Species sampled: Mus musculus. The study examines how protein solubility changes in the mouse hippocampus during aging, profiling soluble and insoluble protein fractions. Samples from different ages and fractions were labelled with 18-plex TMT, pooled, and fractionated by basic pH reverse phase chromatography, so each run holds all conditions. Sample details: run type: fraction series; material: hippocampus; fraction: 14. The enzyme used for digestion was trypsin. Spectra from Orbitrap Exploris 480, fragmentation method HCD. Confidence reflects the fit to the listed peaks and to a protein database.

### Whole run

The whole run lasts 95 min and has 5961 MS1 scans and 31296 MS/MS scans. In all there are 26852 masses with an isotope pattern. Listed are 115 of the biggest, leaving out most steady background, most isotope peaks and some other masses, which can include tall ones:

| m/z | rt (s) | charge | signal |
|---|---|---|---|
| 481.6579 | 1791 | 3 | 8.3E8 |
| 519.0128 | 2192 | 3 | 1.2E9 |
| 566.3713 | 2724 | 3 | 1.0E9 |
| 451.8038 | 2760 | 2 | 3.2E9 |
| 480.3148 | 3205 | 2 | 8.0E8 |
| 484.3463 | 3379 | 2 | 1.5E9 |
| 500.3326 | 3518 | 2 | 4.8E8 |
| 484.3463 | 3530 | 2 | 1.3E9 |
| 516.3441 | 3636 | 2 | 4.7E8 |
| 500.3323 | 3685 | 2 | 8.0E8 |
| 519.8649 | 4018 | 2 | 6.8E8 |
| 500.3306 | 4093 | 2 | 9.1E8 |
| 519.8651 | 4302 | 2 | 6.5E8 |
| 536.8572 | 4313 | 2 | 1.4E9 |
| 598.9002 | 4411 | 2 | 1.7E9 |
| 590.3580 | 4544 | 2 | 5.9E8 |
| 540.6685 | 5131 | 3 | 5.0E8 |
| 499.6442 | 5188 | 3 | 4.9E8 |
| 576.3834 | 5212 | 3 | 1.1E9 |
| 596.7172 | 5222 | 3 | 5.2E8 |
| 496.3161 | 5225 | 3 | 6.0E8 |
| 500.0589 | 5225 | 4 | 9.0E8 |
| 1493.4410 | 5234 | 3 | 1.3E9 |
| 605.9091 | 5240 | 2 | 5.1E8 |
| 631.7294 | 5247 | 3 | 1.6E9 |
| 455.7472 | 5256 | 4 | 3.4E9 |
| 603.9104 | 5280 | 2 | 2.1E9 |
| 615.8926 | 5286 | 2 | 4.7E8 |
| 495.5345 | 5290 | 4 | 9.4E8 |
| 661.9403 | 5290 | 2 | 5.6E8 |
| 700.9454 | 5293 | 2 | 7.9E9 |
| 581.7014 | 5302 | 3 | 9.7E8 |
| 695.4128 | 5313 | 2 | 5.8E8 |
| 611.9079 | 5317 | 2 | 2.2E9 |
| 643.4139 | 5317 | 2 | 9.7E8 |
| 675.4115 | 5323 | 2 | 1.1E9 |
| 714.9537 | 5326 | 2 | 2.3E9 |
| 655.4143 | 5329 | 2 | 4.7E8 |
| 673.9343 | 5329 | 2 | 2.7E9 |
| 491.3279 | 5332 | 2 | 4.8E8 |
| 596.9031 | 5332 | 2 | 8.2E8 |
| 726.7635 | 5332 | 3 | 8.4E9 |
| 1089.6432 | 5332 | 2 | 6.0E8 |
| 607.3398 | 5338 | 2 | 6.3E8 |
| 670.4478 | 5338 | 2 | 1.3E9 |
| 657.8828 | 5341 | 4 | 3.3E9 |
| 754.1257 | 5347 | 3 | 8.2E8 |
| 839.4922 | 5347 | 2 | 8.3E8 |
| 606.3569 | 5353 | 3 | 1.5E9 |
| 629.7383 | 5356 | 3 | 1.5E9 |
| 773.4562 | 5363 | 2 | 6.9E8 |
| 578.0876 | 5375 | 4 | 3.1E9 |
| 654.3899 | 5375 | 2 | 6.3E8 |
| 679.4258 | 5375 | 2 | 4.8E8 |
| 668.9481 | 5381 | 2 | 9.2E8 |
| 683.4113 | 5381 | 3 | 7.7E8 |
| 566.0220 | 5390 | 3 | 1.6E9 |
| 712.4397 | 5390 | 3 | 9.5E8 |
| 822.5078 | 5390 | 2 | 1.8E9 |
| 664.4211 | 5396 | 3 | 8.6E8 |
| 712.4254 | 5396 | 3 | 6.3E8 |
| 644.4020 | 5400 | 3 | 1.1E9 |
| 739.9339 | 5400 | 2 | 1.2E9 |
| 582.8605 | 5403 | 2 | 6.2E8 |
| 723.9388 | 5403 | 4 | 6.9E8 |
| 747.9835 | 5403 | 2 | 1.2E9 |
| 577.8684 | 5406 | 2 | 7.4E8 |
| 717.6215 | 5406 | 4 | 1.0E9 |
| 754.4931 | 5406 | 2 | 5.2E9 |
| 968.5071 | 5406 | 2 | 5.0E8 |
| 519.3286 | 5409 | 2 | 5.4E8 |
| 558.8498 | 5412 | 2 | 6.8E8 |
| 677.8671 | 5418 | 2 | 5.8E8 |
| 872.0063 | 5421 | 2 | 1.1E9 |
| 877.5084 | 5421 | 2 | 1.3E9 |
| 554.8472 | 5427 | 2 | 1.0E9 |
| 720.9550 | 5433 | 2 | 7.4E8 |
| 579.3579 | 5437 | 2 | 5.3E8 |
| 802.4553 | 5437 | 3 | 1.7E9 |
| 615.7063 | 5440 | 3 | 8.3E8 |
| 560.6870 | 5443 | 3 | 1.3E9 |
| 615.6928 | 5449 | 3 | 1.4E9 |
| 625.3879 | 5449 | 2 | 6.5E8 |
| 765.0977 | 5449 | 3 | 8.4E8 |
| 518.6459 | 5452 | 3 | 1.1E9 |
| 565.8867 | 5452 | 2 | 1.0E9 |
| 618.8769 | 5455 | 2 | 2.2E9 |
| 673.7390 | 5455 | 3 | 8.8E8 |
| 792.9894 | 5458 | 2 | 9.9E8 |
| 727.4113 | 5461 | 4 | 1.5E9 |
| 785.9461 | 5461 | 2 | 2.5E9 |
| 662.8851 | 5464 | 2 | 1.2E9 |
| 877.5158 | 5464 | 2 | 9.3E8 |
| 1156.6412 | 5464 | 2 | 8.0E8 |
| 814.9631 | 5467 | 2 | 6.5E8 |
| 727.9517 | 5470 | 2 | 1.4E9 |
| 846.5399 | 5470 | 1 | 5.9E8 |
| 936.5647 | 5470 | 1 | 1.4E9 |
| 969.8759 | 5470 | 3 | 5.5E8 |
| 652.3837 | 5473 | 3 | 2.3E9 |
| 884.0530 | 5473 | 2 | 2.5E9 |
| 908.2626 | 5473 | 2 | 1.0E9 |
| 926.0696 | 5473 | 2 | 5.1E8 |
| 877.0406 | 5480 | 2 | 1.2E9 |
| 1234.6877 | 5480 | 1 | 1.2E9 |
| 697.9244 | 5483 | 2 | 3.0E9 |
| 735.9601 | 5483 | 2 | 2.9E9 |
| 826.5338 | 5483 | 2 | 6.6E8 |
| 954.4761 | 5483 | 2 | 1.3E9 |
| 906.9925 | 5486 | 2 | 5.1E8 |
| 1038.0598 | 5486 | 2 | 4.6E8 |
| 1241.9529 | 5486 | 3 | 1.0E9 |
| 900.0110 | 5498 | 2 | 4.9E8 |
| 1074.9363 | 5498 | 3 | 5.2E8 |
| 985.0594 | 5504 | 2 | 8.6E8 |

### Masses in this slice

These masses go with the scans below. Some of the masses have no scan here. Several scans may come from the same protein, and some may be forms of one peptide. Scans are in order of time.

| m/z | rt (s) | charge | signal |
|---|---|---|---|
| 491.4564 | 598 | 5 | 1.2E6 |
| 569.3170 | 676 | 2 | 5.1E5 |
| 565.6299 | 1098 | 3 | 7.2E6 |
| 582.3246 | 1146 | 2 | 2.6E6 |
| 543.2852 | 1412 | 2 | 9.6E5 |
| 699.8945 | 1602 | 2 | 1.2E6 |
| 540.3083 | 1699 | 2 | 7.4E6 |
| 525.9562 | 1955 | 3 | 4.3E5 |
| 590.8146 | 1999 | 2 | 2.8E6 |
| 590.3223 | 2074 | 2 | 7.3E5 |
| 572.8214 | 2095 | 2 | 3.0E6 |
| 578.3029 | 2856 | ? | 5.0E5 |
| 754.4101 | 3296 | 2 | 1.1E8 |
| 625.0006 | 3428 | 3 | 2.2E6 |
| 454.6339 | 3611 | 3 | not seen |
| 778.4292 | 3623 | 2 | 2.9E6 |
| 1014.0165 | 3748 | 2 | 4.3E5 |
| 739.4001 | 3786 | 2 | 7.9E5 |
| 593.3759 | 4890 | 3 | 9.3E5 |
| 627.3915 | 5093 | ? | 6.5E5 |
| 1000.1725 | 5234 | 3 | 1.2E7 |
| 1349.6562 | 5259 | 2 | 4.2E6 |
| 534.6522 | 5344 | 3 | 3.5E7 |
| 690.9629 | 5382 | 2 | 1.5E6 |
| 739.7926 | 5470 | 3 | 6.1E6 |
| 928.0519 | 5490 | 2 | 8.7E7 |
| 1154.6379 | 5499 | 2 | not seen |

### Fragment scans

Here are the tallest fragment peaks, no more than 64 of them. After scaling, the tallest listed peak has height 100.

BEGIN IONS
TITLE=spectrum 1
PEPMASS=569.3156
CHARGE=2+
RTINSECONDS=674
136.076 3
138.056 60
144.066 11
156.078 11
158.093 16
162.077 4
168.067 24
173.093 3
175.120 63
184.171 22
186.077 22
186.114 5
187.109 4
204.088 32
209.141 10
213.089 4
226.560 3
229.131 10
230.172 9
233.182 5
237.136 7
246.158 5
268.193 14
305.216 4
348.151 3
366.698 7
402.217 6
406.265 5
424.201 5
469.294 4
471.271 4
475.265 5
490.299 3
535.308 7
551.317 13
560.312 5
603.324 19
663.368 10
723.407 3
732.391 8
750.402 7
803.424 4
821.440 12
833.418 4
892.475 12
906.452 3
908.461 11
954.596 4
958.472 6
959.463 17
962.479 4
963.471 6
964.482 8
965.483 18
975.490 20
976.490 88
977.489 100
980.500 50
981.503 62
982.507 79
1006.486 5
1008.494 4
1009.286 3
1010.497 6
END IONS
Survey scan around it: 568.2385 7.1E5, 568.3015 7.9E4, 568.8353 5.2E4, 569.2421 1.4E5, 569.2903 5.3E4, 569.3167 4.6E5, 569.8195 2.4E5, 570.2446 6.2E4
Likeliest peptide: [TMTpro]-TEQSAAAR (0.99)
Protein: Multivesicular body subunit 12B (Mvb12b, Q6KAU4)
Fragment matches:
158.093,y(1)-NH3
175.120,y(1)
229.131,y(2)-NH3
246.158,y(2)
305.216,whole tag
406.265,b(1)
475.265,y(5)
535.308,b(2)
560.312,p-H2O 2+
603.324,y(6)
663.368,b(3)
732.391,b(4)-H2O
750.402,b(4)
803.424,b(5)-H2O
821.440,b(5)
892.475,b(6)

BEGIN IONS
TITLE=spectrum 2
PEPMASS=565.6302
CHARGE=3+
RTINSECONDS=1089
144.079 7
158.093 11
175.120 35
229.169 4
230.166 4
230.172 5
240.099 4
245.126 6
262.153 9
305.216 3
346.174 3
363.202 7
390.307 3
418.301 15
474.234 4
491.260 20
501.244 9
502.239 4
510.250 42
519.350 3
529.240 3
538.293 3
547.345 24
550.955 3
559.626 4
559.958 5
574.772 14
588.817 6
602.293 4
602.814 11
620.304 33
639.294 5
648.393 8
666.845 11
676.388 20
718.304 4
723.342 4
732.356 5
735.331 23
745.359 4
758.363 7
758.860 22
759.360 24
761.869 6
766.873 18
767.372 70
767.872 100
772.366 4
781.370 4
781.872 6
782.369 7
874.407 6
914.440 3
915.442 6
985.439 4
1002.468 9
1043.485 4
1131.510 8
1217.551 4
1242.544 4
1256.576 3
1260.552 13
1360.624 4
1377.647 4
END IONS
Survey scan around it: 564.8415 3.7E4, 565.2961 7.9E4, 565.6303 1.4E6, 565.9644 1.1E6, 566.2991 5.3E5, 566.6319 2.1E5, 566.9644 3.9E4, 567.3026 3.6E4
Likeliest peptide: [TMTpro]-LEEQRDEQTSR (0.99)
Protein: Unconventional myosin-XVIIIa (Myo18a, Q9JMH9)
Fragment matches:
158.093,y(1)-NH3
175.120,y(1)
245.126,y(2)-NH3
262.153,y(2)
305.216,whole tag
346.174,y(3)-NH3
363.202,y(3)
390.307,a(1)
418.301,b(1)
474.234,y(4)-NH3
491.260,y(4)
501.244,y(8)-H2O 2+
510.250,y(8) 2+
519.350,a(2)
529.240,int EQRD
538.293,b(6) 2+
547.345,b(2)
559.626,p-H2O 3+
559.958,p-NH3 3+
574.772,y(9) 2+
602.293,y(5)-H2O
602.814,b(7) 2+
620.304,y(5)
639.294,y(10) 2+
648.393,a(3)
666.845,b(8) 2+
676.388,b(3)
718.304,y(6)-NH3
735.331,y(6)
874.407,y(7)-NH3
1002.468,y(8)-NH3
1131.510,y(9)-NH3
1260.552,y(10)-NH3

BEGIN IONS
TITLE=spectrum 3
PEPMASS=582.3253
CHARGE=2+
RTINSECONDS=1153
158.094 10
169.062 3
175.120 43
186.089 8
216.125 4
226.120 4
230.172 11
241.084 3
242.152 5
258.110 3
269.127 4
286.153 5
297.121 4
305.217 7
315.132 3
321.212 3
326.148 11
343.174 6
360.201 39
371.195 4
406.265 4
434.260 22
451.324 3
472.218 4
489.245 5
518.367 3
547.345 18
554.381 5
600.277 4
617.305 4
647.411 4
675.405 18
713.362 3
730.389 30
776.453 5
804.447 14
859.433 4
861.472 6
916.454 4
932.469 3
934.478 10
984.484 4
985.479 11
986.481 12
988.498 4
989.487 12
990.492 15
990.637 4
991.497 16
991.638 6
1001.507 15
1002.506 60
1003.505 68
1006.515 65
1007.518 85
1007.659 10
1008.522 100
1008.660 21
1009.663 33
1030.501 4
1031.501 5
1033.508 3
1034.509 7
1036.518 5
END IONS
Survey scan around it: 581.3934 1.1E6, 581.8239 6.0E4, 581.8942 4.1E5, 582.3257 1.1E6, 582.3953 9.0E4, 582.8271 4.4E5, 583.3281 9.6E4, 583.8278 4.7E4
Likeliest peptide: [TMTpro]-ELQEGQR (0.99)
Protein: Cystathionine beta-synthase (Cbs, Q91WT9)
Fragment matches:
158.094,y(1)-NH3
175.120,y(1)
286.153,y(2)-NH3
297.121,int QEG-H2O
305.217,whole tag
315.132,int QEG
343.174,y(3)-NH3
360.201,y(3)
371.195,int LQE
406.265,a(1)
434.260,b(1)
472.218,y(4)-NH3
489.245,y(4)
547.345,b(2)
600.277,y(5)-NH3
617.305,y(5)
647.411,a(3)
675.405,b(3)
713.362,y(6)-NH3
730.389,y(6)
776.453,a(4)
804.447,b(4)
861.472,b(5)

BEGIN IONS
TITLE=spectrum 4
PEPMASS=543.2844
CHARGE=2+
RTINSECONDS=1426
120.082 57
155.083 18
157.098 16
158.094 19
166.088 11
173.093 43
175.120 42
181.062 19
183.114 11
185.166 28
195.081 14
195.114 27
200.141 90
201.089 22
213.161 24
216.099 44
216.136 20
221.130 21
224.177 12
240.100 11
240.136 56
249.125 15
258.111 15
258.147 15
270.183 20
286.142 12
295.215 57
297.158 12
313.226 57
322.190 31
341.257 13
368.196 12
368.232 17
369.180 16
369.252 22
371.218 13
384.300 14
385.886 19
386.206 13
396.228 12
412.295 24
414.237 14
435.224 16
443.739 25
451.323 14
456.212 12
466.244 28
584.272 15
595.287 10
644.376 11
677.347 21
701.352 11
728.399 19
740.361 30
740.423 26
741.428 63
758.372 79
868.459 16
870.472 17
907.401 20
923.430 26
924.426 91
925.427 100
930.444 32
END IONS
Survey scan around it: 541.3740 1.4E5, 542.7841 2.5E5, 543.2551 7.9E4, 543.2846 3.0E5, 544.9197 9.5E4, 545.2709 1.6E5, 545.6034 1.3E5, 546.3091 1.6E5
Likeliest peptide: [TMTpro]-GEEGSFR (0.90)
Protein: Unconventional myosin-XVIIIa (Myo18a, Q9JMH9)
Fragment matches:
120.082,imm. F
158.094,y(1)-NH3
175.120,y(1)
322.190,y(2)
466.244,y(4)
595.287,y(5)
677.347,b(4)

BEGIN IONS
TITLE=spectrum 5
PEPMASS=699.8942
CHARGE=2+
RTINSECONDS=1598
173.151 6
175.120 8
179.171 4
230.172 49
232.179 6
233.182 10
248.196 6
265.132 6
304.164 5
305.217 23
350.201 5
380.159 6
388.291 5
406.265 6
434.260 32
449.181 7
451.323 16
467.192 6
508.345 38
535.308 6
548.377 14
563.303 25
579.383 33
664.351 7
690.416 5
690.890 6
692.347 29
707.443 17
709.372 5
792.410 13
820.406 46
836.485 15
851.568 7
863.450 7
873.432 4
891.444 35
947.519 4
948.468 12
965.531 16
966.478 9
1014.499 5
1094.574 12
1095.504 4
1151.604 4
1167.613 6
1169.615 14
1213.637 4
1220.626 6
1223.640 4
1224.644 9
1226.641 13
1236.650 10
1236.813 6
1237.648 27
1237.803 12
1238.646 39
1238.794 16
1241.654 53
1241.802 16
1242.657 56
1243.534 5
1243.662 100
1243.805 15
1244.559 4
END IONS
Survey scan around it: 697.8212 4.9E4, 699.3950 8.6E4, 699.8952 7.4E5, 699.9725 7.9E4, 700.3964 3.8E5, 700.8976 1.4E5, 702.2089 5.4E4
Likeliest peptide: [TMTpro]-EEEQAGK[TMTpro] (0.99)
Protein: Serrate RNA effector molecule homolog (Srrt, Q99MR6) (or a close relative)
Fragment matches:
305.217,whole tag
406.265,a(1)
434.260,b(1)
451.323,y(1)
508.345,y(2)
535.308,a(2)
563.303,b(2)
579.383,y(3)
664.351,a(3)
690.416,y(4)-NH3
690.890,p-H2O 2+
692.347,b(3)
707.443,y(4)
792.410,a(4)
820.406,b(4)
836.485,y(5)
863.450,a(5)
873.432,b(5)-H2O
891.444,b(5)
947.519,y(6)-H2O
948.468,b(6)
965.531,y(6)

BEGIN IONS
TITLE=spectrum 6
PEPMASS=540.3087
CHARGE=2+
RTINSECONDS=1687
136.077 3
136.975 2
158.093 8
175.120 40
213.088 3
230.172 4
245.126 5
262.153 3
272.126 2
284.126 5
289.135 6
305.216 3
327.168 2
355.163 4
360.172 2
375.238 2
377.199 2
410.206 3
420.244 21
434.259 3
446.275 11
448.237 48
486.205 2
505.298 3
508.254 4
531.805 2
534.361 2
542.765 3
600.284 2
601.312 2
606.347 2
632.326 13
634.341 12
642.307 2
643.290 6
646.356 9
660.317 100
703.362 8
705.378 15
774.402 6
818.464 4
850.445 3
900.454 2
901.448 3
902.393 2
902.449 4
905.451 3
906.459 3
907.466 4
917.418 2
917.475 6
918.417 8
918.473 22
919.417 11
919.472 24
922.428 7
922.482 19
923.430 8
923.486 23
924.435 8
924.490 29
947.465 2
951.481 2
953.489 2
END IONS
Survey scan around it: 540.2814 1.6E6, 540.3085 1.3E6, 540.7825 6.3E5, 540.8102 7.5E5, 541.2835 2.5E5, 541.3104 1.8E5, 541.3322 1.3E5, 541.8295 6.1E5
Likeliest peptide: [TMTpro]-EAEALSR (0.99)
Protein: Partner of Y14 and mago (Pym1, Q8CHP5)
Fragment matches:
158.093,y(1)-NH3
175.120,y(1)
245.126,y(2)-NH3
262.153,y(2)
272.126,int AEA
305.216,whole tag
375.238,y(3)
434.259,b(1)
446.275,y(4)
505.298,b(2)
606.347,a(3)
634.341,b(3)
646.356,y(6)
705.378,b(4)
818.464,b(5)

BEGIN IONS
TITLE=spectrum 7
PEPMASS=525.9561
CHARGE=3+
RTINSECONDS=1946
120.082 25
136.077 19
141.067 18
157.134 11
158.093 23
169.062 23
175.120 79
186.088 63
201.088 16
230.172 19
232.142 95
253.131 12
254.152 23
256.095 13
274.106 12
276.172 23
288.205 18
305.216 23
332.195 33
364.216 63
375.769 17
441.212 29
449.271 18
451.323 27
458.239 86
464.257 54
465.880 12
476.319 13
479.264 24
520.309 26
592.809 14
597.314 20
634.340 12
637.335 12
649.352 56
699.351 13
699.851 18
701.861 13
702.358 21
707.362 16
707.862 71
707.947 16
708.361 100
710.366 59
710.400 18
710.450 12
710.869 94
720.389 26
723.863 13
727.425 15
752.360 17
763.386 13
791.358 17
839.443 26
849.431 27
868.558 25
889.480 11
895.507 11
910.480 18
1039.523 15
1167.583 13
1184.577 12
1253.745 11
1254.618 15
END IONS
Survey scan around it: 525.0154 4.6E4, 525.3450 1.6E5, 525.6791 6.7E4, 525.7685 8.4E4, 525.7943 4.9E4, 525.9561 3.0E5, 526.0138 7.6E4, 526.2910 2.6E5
Likeliest peptide: [TMTpro]-SGAEAELRPEGR (0.99)
Protein: Serine/threonine-protein kinase MRCK gamma (Cdc42bpg, Q80UW5)
Fragment matches:
158.093,y(1)-NH3
175.120,y(1)
201.088,int AE
232.142,y(2)
305.216,whole tag
364.216,y(6) 2+
441.212,y(4)-NH3
449.271,b(2)
458.239,y(4)
464.257,y(8) 2+
520.309,b(3)
592.809,y(11) 2+
597.314,y(5)-NH3
649.352,b(4)
710.400,y(6)-NH3
720.389,b(5)
727.425,y(6)
839.443,y(7)-NH3
849.431,b(6)
910.480,y(8)-NH3
1039.523,y(9)-NH3
1167.583,y(11)-NH3

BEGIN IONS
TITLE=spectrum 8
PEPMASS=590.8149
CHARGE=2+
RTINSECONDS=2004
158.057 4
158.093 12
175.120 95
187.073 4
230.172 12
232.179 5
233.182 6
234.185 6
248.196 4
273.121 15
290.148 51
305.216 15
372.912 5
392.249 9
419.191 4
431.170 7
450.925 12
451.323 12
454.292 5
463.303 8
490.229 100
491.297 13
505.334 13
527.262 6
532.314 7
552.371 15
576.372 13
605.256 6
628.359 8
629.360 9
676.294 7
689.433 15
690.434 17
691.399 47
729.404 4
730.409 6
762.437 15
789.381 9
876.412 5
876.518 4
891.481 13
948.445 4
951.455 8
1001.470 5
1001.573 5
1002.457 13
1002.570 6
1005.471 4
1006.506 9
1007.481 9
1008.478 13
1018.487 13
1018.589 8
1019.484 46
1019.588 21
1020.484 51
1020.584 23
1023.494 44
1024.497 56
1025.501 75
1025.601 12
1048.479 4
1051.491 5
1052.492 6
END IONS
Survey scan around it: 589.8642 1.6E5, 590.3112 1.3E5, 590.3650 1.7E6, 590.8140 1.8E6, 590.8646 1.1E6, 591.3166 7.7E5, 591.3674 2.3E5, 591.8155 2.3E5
Likeliest peptide: [TMTpro]-SIADAEDR (0.99)
Protein: Poly(A) RNA polymerase, mitochondrial (Mtpap, Q9D0D3)
Fragment matches:
158.093,y(1)-NH3
175.120,y(1)
273.121,y(2)-NH3
290.148,y(2)
305.216,whole tag
392.249,b(1)
419.191,y(3)
490.229,y(4)
505.334,b(2)
576.372,b(3)
605.256,y(5)
676.294,y(6)
691.399,b(4)
762.437,b(5)
789.381,y(7)
891.481,b(6)
1006.506,b(7)

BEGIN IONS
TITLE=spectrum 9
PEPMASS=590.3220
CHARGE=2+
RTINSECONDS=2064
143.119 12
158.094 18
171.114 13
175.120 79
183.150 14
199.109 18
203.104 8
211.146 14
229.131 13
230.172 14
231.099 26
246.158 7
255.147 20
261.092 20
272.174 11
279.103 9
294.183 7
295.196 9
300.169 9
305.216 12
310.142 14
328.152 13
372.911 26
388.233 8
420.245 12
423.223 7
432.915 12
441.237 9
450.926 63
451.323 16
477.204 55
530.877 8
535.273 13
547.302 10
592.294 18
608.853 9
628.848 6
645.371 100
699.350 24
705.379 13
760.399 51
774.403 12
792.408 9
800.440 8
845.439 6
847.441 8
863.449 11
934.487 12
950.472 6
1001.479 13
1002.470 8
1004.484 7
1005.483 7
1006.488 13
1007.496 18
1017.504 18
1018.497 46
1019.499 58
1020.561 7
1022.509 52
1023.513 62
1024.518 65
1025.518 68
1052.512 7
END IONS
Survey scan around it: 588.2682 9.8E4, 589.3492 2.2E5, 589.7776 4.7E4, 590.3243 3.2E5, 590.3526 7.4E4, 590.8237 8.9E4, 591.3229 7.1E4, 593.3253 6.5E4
Likeliest peptide: [TMTpro]-DDGLSAAAR (0.99)
Protein: Small EDRK-rich factor 2 (Serf2, P84102)
Fragment matches:
158.094,y(1)-NH3
175.120,y(1)
229.131,y(2)-NH3
246.158,y(2)
300.169,y(3)-NH3
305.216,whole tag
388.233,y(4)
420.245,b(1)
535.273,b(2)
592.294,b(3)
645.371,y(7)
705.379,b(4)
760.399,y(8)
774.403,b(5)-H2O
792.408,b(5)
845.439,b(6)-H2O
863.449,b(6)
934.487,b(7)

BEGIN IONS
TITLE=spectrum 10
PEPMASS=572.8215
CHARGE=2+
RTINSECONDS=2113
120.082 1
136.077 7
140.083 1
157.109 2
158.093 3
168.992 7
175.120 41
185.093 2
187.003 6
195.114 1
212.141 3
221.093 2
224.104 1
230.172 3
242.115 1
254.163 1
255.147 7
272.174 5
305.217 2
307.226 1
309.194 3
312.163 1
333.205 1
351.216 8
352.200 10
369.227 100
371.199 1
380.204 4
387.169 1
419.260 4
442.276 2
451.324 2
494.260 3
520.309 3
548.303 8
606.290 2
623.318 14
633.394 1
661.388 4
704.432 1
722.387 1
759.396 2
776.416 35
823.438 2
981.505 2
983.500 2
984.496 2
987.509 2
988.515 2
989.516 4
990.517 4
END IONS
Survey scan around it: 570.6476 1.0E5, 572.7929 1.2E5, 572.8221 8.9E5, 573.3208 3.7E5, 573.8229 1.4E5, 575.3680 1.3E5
Likeliest peptide: [TMTpro]-NEIDPPR (0.85)
Protein: Serine/threonine-protein kinase BRSK2 (Brsk2, Q69Z98)
Fragment matches:
157.109,y(1)-H2O
158.093,y(1)-NH3
175.120,y(1)
195.114,int PP
254.163,y(2)-H2O
255.147,y(2)-NH3
272.174,y(2)
305.217,whole tag
351.216,y(3)-H2O
352.200,y(3)-NH3
369.227,y(3)
419.260,b(1)
520.309,a(2)
548.303,b(2)
633.394,a(3)
661.388,b(3)
759.396,b(4)-NH3
776.416,b(4)

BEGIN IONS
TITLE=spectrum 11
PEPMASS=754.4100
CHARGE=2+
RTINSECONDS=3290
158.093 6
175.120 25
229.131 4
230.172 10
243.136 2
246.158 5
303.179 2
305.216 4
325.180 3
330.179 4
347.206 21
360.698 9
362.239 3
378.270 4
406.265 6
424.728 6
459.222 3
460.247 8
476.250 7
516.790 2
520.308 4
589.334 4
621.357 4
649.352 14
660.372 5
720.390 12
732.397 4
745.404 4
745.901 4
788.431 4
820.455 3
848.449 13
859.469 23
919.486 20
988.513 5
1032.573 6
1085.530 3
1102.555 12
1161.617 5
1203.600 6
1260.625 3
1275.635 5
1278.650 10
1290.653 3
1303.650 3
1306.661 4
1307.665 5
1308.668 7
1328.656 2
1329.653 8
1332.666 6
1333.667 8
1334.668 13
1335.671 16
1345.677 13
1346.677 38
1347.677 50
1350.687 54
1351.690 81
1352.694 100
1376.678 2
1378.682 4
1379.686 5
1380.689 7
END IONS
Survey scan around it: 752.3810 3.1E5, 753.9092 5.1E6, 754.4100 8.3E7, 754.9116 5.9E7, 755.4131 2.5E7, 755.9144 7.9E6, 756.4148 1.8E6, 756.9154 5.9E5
Likeliest peptide: [TMTpro]-TNEAQAIETAR (0.99)
Protein: Ubiquitin-conjugating enzyme E2 N (Ube2n, P61089)
Fragment matches:
158.093,y(1)-NH3
175.120,y(1)
229.131,y(2)-NH3
246.158,y(2)
305.216,whole tag
330.179,y(3)-NH3
347.206,y(3)
378.270,a(1)
406.265,b(1)
459.222,y(4)-NH3
476.250,y(4)
520.308,b(2)
589.334,y(5)
621.357,a(3)
649.352,b(3)
660.372,y(6)
720.390,b(4)
745.404,p-H2O 2+
745.901,p-NH3 2+
788.431,y(7)
820.455,a(5)
848.449,b(5)
859.469,y(8)
919.486,b(6)
988.513,y(9)
1032.573,b(7)
1085.530,y(10)-NH3
1102.555,y(10)
1161.617,b(8)

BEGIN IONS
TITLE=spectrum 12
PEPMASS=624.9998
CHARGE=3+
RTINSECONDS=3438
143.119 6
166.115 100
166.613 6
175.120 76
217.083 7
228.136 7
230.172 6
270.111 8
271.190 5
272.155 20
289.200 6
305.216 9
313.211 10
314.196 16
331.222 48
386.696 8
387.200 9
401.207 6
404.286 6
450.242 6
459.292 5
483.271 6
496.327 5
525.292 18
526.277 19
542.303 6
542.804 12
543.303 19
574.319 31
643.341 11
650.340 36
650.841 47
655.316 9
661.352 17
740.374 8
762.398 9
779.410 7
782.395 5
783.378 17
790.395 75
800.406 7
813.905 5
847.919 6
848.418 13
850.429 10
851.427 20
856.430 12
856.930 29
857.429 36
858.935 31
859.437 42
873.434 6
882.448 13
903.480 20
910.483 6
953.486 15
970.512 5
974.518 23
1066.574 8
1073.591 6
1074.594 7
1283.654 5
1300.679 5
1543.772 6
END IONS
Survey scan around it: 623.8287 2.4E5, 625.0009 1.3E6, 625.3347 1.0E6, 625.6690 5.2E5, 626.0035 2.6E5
Likeliest peptide: [TMTpro]-PGDSELAVQEPDRR (0.99)
Protein: Solute carrier family 25 member 44 (Slc25a44, Q3TMC4)
Fragment matches:
166.115,y(2) 2+
175.120,y(1)
217.083,int SE
228.136,int VQ
272.155,y(4) 2+
305.216,whole tag
313.211,y(2)-H2O
314.196,y(2)-NH3
331.222,y(2)
401.207,int SELA
450.242,y(7) 2+
459.292,b(2)
525.292,y(4)-H2O
526.277,y(4)-NH3
542.303,y(9) 2+
543.303,y(4)
574.319,b(3)
643.341,b(4)-H2O
650.340,y(11) 2+
650.841,y(11) 2+ M+1
655.316,y(5)-NH3
661.352,b(4)
762.398,a(5)
782.395,y(6)-H2O
783.378,y(6)-NH3
790.395,b(5)
800.406,y(6)
882.448,y(7)-NH3
903.480,b(6)
953.486,y(8)-NH3
970.512,y(8)
974.518,b(7)
1066.574,y(9)-NH3
1073.591,b(8)
1074.594,b(8) M+1

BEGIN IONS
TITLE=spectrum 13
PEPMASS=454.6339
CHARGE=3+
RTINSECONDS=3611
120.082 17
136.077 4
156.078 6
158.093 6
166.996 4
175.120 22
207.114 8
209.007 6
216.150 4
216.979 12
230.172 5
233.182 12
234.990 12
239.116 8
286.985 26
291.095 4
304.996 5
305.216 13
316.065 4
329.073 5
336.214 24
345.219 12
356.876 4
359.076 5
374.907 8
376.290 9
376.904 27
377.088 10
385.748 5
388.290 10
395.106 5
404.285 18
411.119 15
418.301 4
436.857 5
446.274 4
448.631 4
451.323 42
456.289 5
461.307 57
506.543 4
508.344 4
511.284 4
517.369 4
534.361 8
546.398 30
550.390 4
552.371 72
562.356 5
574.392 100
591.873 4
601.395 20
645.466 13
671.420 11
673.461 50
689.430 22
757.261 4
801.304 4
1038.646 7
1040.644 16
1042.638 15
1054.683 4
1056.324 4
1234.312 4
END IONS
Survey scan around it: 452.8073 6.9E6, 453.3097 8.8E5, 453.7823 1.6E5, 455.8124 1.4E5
Likeliest peptide: [TMTpro]-VGLVHTK[TMTpro] (0.98)
Protein: SH3 domain-binding protein 4 (Sh3bp4, Q921I6)
Fragment matches:
239.116,int HT
305.216,whole tag
336.214,y(3)-H2O 2+
345.219,y(3) 2+
376.290,a(1)
385.748,y(4)-H2O 2+
404.285,b(1)
448.631,p-H2O 3+
451.323,y(1)
456.289,b(6) 2+
461.307,b(2)
534.361,y(2)-H2O
546.398,a(3)
552.371,y(2)
574.392,b(3)
645.466,a(4)
671.420,y(3)-H2O
673.461,b(4)
689.430,y(3)

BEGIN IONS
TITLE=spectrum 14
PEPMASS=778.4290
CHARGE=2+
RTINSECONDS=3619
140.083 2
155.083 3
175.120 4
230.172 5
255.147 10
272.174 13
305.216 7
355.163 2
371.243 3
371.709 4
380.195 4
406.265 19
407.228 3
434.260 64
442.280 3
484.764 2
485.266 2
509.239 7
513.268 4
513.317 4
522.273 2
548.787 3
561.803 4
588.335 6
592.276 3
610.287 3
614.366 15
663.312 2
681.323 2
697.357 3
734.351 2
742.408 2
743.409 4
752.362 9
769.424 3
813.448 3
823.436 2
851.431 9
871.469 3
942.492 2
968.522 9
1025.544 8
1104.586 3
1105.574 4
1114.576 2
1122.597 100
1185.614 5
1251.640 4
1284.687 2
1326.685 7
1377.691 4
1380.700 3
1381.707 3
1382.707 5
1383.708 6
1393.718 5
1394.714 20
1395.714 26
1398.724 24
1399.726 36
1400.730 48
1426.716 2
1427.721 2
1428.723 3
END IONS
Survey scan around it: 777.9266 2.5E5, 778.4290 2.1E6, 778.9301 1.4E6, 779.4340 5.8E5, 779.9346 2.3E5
Likeliest peptide: [TMTpro]-EPGPGAETAAVPR (0.99)
Protein: Cytosolic 5'-nucleotidase 1A (Nt5c1a, A3KFX0)
Fragment matches:
155.083,int PG
175.120,y(1)
255.147,y(2)-NH3
272.174,y(2)
305.216,whole tag
355.163,int PGAE
371.243,y(3)
380.195,int PGPGA
406.265,a(1)
434.260,b(1)
442.280,y(4)
484.764,y(10) 2+
485.266,y(10) 2+ M+1
509.239,int PGPGAE
513.317,y(5)
561.803,y(12) 2+
588.335,b(3)
614.366,y(6)
742.408,b(5)
743.409,y(7)
769.424,p-H2O 2+
813.448,b(6)
871.469,y(9)
942.492,b(7)
968.522,y(10)
1025.544,y(11)
1104.586,y(12)-H2O
1105.574,y(12)-NH3
1114.576,b(9)
1122.597,y(12)
1185.614,b(10)
1284.687,b(11)

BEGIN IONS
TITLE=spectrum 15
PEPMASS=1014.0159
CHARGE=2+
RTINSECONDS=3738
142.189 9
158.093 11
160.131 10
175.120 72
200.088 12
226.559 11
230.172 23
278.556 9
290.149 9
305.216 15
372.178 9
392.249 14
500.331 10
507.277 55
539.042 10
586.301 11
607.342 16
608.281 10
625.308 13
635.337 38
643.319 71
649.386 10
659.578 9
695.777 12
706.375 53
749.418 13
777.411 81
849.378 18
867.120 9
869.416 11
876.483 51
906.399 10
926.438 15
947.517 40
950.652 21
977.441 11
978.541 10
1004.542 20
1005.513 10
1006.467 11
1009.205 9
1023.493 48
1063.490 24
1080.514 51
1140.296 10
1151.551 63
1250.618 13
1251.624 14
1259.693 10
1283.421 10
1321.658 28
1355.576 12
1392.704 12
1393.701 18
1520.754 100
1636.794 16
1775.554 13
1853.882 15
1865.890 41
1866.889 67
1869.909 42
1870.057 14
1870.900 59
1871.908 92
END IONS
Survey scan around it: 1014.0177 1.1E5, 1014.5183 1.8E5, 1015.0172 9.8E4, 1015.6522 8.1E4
Likeliest peptide: [TMTpro]-SDGAAAVAGPGPEGPAGADR (0.99)
Protein: XK-related protein 7 (Xkr7, Q5GH64)
Fragment matches:
158.093,y(1)-NH3
175.120,y(1)
290.149,y(2)
305.216,whole tag
392.249,b(1)
507.277,b(2)
586.301,y(6)
607.342,a(4)
625.308,y(7)-H2O
635.337,b(4)
643.319,y(7)
706.375,b(5)
749.418,a(6)
777.411,b(6)
869.416,y(9)
876.483,b(7)
926.438,y(10)
947.517,b(8)
1004.542,b(9)
1006.467,y(11)-NH3
1023.493,y(11)
1063.490,y(12)-NH3
1080.514,y(12)
1151.551,y(13)
1250.618,y(14)
1251.624,y(14) M+1
1321.658,y(15)
1392.704,y(16)
1393.701,y(16) M+1
1520.754,y(18)

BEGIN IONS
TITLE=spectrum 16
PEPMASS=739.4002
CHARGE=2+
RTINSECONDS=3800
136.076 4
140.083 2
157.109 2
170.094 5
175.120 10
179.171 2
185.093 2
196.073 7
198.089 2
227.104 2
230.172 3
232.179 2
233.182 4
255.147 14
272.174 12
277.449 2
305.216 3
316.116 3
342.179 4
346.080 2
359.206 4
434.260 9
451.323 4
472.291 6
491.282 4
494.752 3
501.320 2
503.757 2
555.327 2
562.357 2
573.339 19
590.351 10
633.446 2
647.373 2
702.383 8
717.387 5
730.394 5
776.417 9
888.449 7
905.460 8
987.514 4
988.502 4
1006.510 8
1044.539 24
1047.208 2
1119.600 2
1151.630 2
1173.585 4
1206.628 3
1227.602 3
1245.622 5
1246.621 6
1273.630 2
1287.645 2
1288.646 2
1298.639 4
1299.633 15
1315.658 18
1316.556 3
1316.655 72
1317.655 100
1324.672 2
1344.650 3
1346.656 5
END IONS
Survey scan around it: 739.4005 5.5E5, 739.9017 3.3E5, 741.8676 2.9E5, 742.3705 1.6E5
Likeliest peptide: [TMTpro]-EGVGEETLSPR (0.99)
Protein: Cingulin-like protein 1 (Cgnl1, Q6AW69)
Fragment matches:
157.109,y(1)-H2O
175.120,y(1)
255.147,y(2)-NH3
272.174,y(2)
305.216,whole tag
316.116,int GEE
342.179,y(3)-NH3
359.206,y(3)
434.260,b(1)
472.291,y(4)
491.282,b(2)
555.327,y(5)-H2O
562.357,a(3)
573.339,y(5)
590.351,b(3)
647.373,b(4)
702.383,y(6)
730.394,p-H2O 2+
776.417,b(5)
888.449,y(8)
905.460,b(6)
987.514,y(9)
988.502,b(7)-H2O
1006.510,b(7)
1044.539,y(10)
1119.600,b(8)
1206.628,b(9)

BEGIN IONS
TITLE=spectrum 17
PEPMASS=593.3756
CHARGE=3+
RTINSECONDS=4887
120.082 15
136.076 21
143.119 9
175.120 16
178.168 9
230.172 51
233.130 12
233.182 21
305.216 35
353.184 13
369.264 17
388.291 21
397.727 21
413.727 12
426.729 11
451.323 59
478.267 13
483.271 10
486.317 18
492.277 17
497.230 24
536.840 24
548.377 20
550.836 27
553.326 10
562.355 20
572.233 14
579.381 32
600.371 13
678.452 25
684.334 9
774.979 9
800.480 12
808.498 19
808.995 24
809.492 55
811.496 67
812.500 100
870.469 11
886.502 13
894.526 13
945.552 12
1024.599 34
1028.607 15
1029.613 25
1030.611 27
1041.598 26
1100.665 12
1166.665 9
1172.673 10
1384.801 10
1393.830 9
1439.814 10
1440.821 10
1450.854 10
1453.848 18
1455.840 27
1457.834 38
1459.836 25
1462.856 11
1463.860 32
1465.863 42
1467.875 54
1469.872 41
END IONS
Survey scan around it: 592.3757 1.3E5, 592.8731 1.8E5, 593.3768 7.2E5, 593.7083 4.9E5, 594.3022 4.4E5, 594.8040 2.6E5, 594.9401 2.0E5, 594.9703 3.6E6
Likeliest peptide: [TMTpro]-K[TMTpro]FSEVQK[TMTpro] (0.99)
Protein: Poly(A) RNA polymerase, mitochondrial (Mtpap, Q9D0D3)
Fragment matches:
120.082,imm. F
305.216,whole tag
369.264,b(1) 2+
451.323,y(1)
486.317,b(3) 2+
550.836,b(4) 2+
562.355,y(2)-NH3
579.381,y(2)
600.371,b(5) 2+
678.452,y(3)
894.526,y(5)
1041.598,y(6)
1100.665,b(4)

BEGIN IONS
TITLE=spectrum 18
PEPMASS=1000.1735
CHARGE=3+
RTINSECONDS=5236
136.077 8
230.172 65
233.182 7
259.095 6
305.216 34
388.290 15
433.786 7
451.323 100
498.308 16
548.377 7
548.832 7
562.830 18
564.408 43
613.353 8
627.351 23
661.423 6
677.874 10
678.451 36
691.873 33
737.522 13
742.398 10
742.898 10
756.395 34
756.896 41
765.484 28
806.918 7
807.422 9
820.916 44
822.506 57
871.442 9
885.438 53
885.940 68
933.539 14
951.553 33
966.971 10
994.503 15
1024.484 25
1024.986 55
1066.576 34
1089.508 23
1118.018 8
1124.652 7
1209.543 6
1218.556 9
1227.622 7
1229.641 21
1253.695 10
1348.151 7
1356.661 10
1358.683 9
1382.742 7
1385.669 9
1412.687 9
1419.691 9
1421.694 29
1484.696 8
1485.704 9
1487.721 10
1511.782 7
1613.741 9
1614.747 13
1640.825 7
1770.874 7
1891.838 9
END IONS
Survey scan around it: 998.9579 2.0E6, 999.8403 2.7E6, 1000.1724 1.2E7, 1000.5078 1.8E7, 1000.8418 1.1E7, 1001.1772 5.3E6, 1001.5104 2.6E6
Likeliest peptide: [TMTpro]-K[TMTpro]EEEEEEEEYDEGSNLK[TMTpro] (0.99)
Protein: Malectin (Mlec, Q6ZQI3)
Fragment matches:
136.077,imm. Y
259.095,int EE
305.216,whole tag
433.786,b(2) 2+
451.323,y(1)
498.308,b(3) 2+
562.830,b(4) 2+
564.408,y(2)
627.351,b(5) 2+
661.423,y(3)-NH3
678.451,y(3)
691.873,b(6) 2+
737.522,b(1)
756.395,b(7) 2+
756.896,b(7) 2+ M+1
765.484,y(4)
820.916,b(8) 2+
822.506,y(5)
885.438,b(9) 2+
885.940,b(9) 2+ M+1
933.539,y(6)-H2O
951.553,y(6)
966.971,b(10) 2+
994.503,p-NH3 3+
1024.484,b(11) 2+
1024.986,b(11) 2+ M+1
1066.576,y(7)
1124.652,b(4)
1209.543,b(15)-NH3 2+
1229.641,y(8)
1253.695,b(5)
1358.683,y(9)
1382.742,b(6)
1487.721,y(10)
1511.782,b(7)
1640.825,b(8)

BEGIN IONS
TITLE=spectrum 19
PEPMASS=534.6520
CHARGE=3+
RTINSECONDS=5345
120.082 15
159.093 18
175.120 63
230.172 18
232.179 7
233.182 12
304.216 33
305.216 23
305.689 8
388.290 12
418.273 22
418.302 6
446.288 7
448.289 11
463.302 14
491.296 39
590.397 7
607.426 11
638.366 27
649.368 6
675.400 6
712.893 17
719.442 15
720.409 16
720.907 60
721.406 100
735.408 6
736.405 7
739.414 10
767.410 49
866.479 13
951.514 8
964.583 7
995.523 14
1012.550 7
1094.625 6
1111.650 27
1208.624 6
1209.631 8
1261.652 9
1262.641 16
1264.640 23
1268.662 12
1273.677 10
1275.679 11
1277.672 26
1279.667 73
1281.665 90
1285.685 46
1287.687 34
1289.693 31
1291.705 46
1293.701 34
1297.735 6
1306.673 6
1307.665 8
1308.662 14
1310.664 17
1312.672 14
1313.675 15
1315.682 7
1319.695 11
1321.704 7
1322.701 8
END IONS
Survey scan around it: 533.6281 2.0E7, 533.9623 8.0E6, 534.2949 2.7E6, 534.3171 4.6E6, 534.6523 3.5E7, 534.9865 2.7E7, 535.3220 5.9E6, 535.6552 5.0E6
Likeliest peptide: [TMTpro]-WFEVEK[TMTpro]R (0.99)
Protein: Dedicator of cytokinesis protein 4 (Dock4, P59764)
Fragment matches:
120.082,imm. F
159.093,imm. W
175.120,y(1)
304.216,y(2) 2+
305.216,whole tag
418.273,y(4) 2+
463.302,a(1)
491.296,b(1)
590.397,y(2)-NH3
607.426,y(2)
638.366,b(2)
719.442,y(3)-NH3
739.414,a(3)
767.410,b(3)
866.479,b(4)
964.583,y(5)
995.523,b(5)
1094.625,y(6)-NH3
1111.650,y(6)

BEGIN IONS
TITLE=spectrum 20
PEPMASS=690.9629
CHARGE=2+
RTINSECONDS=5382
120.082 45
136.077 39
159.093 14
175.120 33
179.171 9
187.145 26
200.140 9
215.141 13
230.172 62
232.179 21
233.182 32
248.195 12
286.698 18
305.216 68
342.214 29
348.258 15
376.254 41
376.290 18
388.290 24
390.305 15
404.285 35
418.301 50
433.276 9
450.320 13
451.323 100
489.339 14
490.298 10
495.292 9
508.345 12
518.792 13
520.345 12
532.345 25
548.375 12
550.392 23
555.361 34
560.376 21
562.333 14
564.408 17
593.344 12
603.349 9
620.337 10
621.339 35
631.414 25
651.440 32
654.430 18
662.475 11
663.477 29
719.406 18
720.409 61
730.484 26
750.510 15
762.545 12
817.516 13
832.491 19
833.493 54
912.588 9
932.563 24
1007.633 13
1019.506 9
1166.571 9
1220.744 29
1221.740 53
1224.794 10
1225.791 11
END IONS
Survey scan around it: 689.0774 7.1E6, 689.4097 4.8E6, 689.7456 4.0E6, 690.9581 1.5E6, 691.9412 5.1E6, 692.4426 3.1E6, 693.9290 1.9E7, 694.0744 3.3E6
Likeliest peptide: [TMTpro]-LGGVVSIK[TMTpro] (0.50) or [TMTpro]-VQVVSIK[TMTpro] (0.35)
Different peptides fit this precursor.
Fragment matches, assuming the first:
305.216,whole tag
390.305,a(1)
418.301,b(1)
451.323,y(1)
532.345,b(3)
564.408,y(2)
631.414,b(4)
651.440,y(3)
730.484,b(5)
750.510,y(4)
817.516,b(6)
912.588,b(7)-H2O

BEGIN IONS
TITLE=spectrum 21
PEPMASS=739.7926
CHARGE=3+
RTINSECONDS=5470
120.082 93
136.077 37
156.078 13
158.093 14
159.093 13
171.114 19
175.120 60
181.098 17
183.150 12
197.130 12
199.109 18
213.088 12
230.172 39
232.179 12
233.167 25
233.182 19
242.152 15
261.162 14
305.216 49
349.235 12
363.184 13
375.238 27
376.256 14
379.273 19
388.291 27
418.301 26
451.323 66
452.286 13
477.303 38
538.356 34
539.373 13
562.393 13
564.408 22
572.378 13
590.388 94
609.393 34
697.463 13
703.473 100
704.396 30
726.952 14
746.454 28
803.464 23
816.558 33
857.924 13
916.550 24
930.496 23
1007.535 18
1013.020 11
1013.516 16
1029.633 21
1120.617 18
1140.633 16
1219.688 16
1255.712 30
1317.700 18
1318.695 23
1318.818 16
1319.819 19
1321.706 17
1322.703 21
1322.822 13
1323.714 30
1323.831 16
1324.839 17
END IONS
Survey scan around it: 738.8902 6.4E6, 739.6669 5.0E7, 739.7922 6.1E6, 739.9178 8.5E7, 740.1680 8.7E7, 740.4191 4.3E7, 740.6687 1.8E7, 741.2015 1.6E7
Likeliest peptide: [TMTpro]-LK[TMTpro]VQPIPELSELSR (0.90)
Protein: Unconventional myosin-XVIIIa (Myo18a, Q9JMH9)
Fragment matches:
158.093,y(1)-NH3
175.120,y(1)
305.216,whole tag
375.238,y(3)
418.301,b(1)
539.373,b(4) 2+
704.396,y(6)
930.496,y(8)
1140.633,y(10)

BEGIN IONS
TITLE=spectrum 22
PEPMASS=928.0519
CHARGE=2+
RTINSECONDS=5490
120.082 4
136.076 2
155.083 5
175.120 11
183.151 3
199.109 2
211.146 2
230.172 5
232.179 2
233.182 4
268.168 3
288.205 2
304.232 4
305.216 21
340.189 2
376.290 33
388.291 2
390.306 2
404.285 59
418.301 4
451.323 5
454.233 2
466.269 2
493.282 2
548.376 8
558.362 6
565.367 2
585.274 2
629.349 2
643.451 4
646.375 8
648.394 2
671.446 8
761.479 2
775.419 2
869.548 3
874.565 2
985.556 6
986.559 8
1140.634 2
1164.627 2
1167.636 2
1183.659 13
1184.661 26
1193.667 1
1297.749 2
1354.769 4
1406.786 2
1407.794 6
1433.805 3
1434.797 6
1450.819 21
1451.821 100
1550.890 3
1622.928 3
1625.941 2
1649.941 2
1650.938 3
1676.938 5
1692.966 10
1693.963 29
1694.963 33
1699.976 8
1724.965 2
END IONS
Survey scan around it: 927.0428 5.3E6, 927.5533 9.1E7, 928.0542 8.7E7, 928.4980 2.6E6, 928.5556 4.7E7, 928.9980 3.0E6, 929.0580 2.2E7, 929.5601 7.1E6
Likeliest peptide: [TMTpro]-IETLLTEWNK[TMTpro] (0.85)
Protein: DmX-like protein 2 (Dmxl2, Q8BPN8)
Fragment matches:
305.216,whole tag
390.306,a(1)
418.301,b(1)
451.323,y(1)
565.367,y(2)
646.375,y(8)-NH3 2+
648.394,b(3)
761.479,b(4)
874.565,b(5)
Further peaks fit a co-eluting peptide: [TMTpro]-VPGLPTPIENMILR (2+, m/z 927.55): y(1) 175.120, y(2) 288.205, b(3) 558.362, b(4) 671.446, y(6) 775.419, b(6) 869.548, y(8) 985.556, y(10) 1183.659, y(13) 1450.819

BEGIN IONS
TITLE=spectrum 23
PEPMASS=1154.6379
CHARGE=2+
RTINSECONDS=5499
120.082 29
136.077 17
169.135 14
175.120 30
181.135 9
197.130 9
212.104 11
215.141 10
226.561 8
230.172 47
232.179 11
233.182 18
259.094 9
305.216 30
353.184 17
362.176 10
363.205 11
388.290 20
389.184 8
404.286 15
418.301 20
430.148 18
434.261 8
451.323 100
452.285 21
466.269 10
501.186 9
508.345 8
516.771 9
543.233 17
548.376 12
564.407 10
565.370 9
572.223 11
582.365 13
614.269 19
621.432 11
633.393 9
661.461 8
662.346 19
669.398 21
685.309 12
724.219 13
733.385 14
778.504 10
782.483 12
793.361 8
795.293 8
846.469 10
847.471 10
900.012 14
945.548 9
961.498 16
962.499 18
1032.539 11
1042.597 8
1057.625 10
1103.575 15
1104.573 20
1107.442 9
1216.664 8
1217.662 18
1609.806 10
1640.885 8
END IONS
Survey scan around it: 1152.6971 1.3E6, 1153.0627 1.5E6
Likeliest peptide: [TMTpro]-NNEALDAALFYLSMK[TMTpro] (0.99)
Protein: DmX-like protein 2 (Dmxl2, Q8BPN8)
Fragment matches:
120.082,imm. F
136.077,imm. Y
305.216,whole tag
451.323,y(1)
582.365,y(2)
662.346,b(3)
669.398,y(3)
733.385,b(4)
782.483,y(4)
846.469,b(5)
847.471,b(5) M+1
945.548,y(5)
961.498,b(6)
962.499,b(6) M+1
1032.539,b(7)
1103.575,b(8)
1104.573,b(8) M+1
1216.664,b(9)

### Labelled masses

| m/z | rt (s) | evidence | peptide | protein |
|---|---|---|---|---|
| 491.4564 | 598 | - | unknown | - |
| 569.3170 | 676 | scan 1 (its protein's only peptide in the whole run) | [TMTpro]-TEQSAAAR | Mvb12b (rests on one peptide) |
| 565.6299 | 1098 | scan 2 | [TMTpro]-LEEQRDEQTSR | Myo18a |
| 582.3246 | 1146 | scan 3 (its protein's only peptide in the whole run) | [TMTpro]-ELQEGQR | Cbs (rests on one peptide) |
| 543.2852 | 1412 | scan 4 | [TMTpro]-GEEGSFR | Myo18a |
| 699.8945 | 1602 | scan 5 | [TMTpro]-EEEQAGK[TMTpro] | Srrt (or a close relative) |
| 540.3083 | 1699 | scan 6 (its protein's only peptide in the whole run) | [TMTpro]-EAEALSR | Pym1 (rests on one peptide) |
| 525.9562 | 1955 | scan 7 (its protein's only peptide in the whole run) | [TMTpro]-SGAEAELRPEGR | Cdc42bpg (rests on one peptide) |
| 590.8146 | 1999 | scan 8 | [TMTpro]-SIADAEDR | Mtpap |
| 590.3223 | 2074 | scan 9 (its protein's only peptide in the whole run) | [TMTpro]-DDGLSAAAR | Serf2 (rests on one peptide) |
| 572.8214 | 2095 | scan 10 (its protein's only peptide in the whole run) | [TMTpro]-NEIDPPR | Brsk2 (rests on one peptide) |
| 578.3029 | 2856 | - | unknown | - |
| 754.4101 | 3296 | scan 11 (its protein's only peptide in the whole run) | [TMTpro]-TNEAQAIETAR | Ube2n (rests on one peptide) |
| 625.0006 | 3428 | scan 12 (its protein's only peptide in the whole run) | [TMTpro]-PGDSELAVQEPDRR | Slc25a44 (rests on one peptide) |
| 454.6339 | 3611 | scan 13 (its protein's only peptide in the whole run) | [TMTpro]-VGLVHTK[TMTpro] | Sh3bp4 (rests on one peptide) |
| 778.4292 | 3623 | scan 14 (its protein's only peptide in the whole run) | [TMTpro]-EPGPGAETAAVPR | Nt5c1a (rests on one peptide) |
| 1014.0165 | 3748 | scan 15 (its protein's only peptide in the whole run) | [TMTpro]-SDGAAAVAGPGPEGPAGADR | Xkr7 (rests on one peptide) |
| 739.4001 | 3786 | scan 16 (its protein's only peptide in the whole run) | [TMTpro]-EGVGEETLSPR | Cgnl1 (rests on one peptide) |
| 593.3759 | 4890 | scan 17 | [TMTpro]-K[TMTpro]FSEVQK[TMTpro] | Mtpap |
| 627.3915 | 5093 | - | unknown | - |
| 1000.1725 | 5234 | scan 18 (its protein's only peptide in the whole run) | [TMTpro]-K[TMTpro]EEEEEEEEYDEGSNLK[TMTpro] | Mlec (rests on one peptide) |
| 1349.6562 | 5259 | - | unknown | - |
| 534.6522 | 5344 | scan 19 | [TMTpro]-WFEVEK[TMTpro]R | Dock4 |
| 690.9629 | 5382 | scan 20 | [TMTpro]-LGGVVSIK[TMTpro] (uncertain) | - |
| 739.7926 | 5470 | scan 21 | [TMTpro]-LK[TMTpro]VQPIPELSELSR | Myo18a |
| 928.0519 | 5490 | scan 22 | [TMTpro]-IETLLTEWNK[TMTpro] | Dmxl2 |
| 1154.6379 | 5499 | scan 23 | [TMTpro]-NNEALDAALFYLSMK[TMTpro] | Dmxl2 |

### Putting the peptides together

- Scans 2, 4 and 21: 3 peptides of Unconventional myosin-XVIIIa (Myo18a, Q9JMH9). These scans cover residues 108-114, 305-318 and 1176-1186 of its 2050 residues.
- Scans 8 and 17: 2 peptides of Poly(A) RNA polymerase, mitochondrial (Mtpap, Q9D0D3). These scans cover residues 62-68 and 407-414 of its 585 residues.
- Scans 22 and 23: 2 peptides of DmX-like protein 2 (Dmxl2, Q8BPN8). These scans cover residues 495-504 and 1659-1673 of its 3032 residues.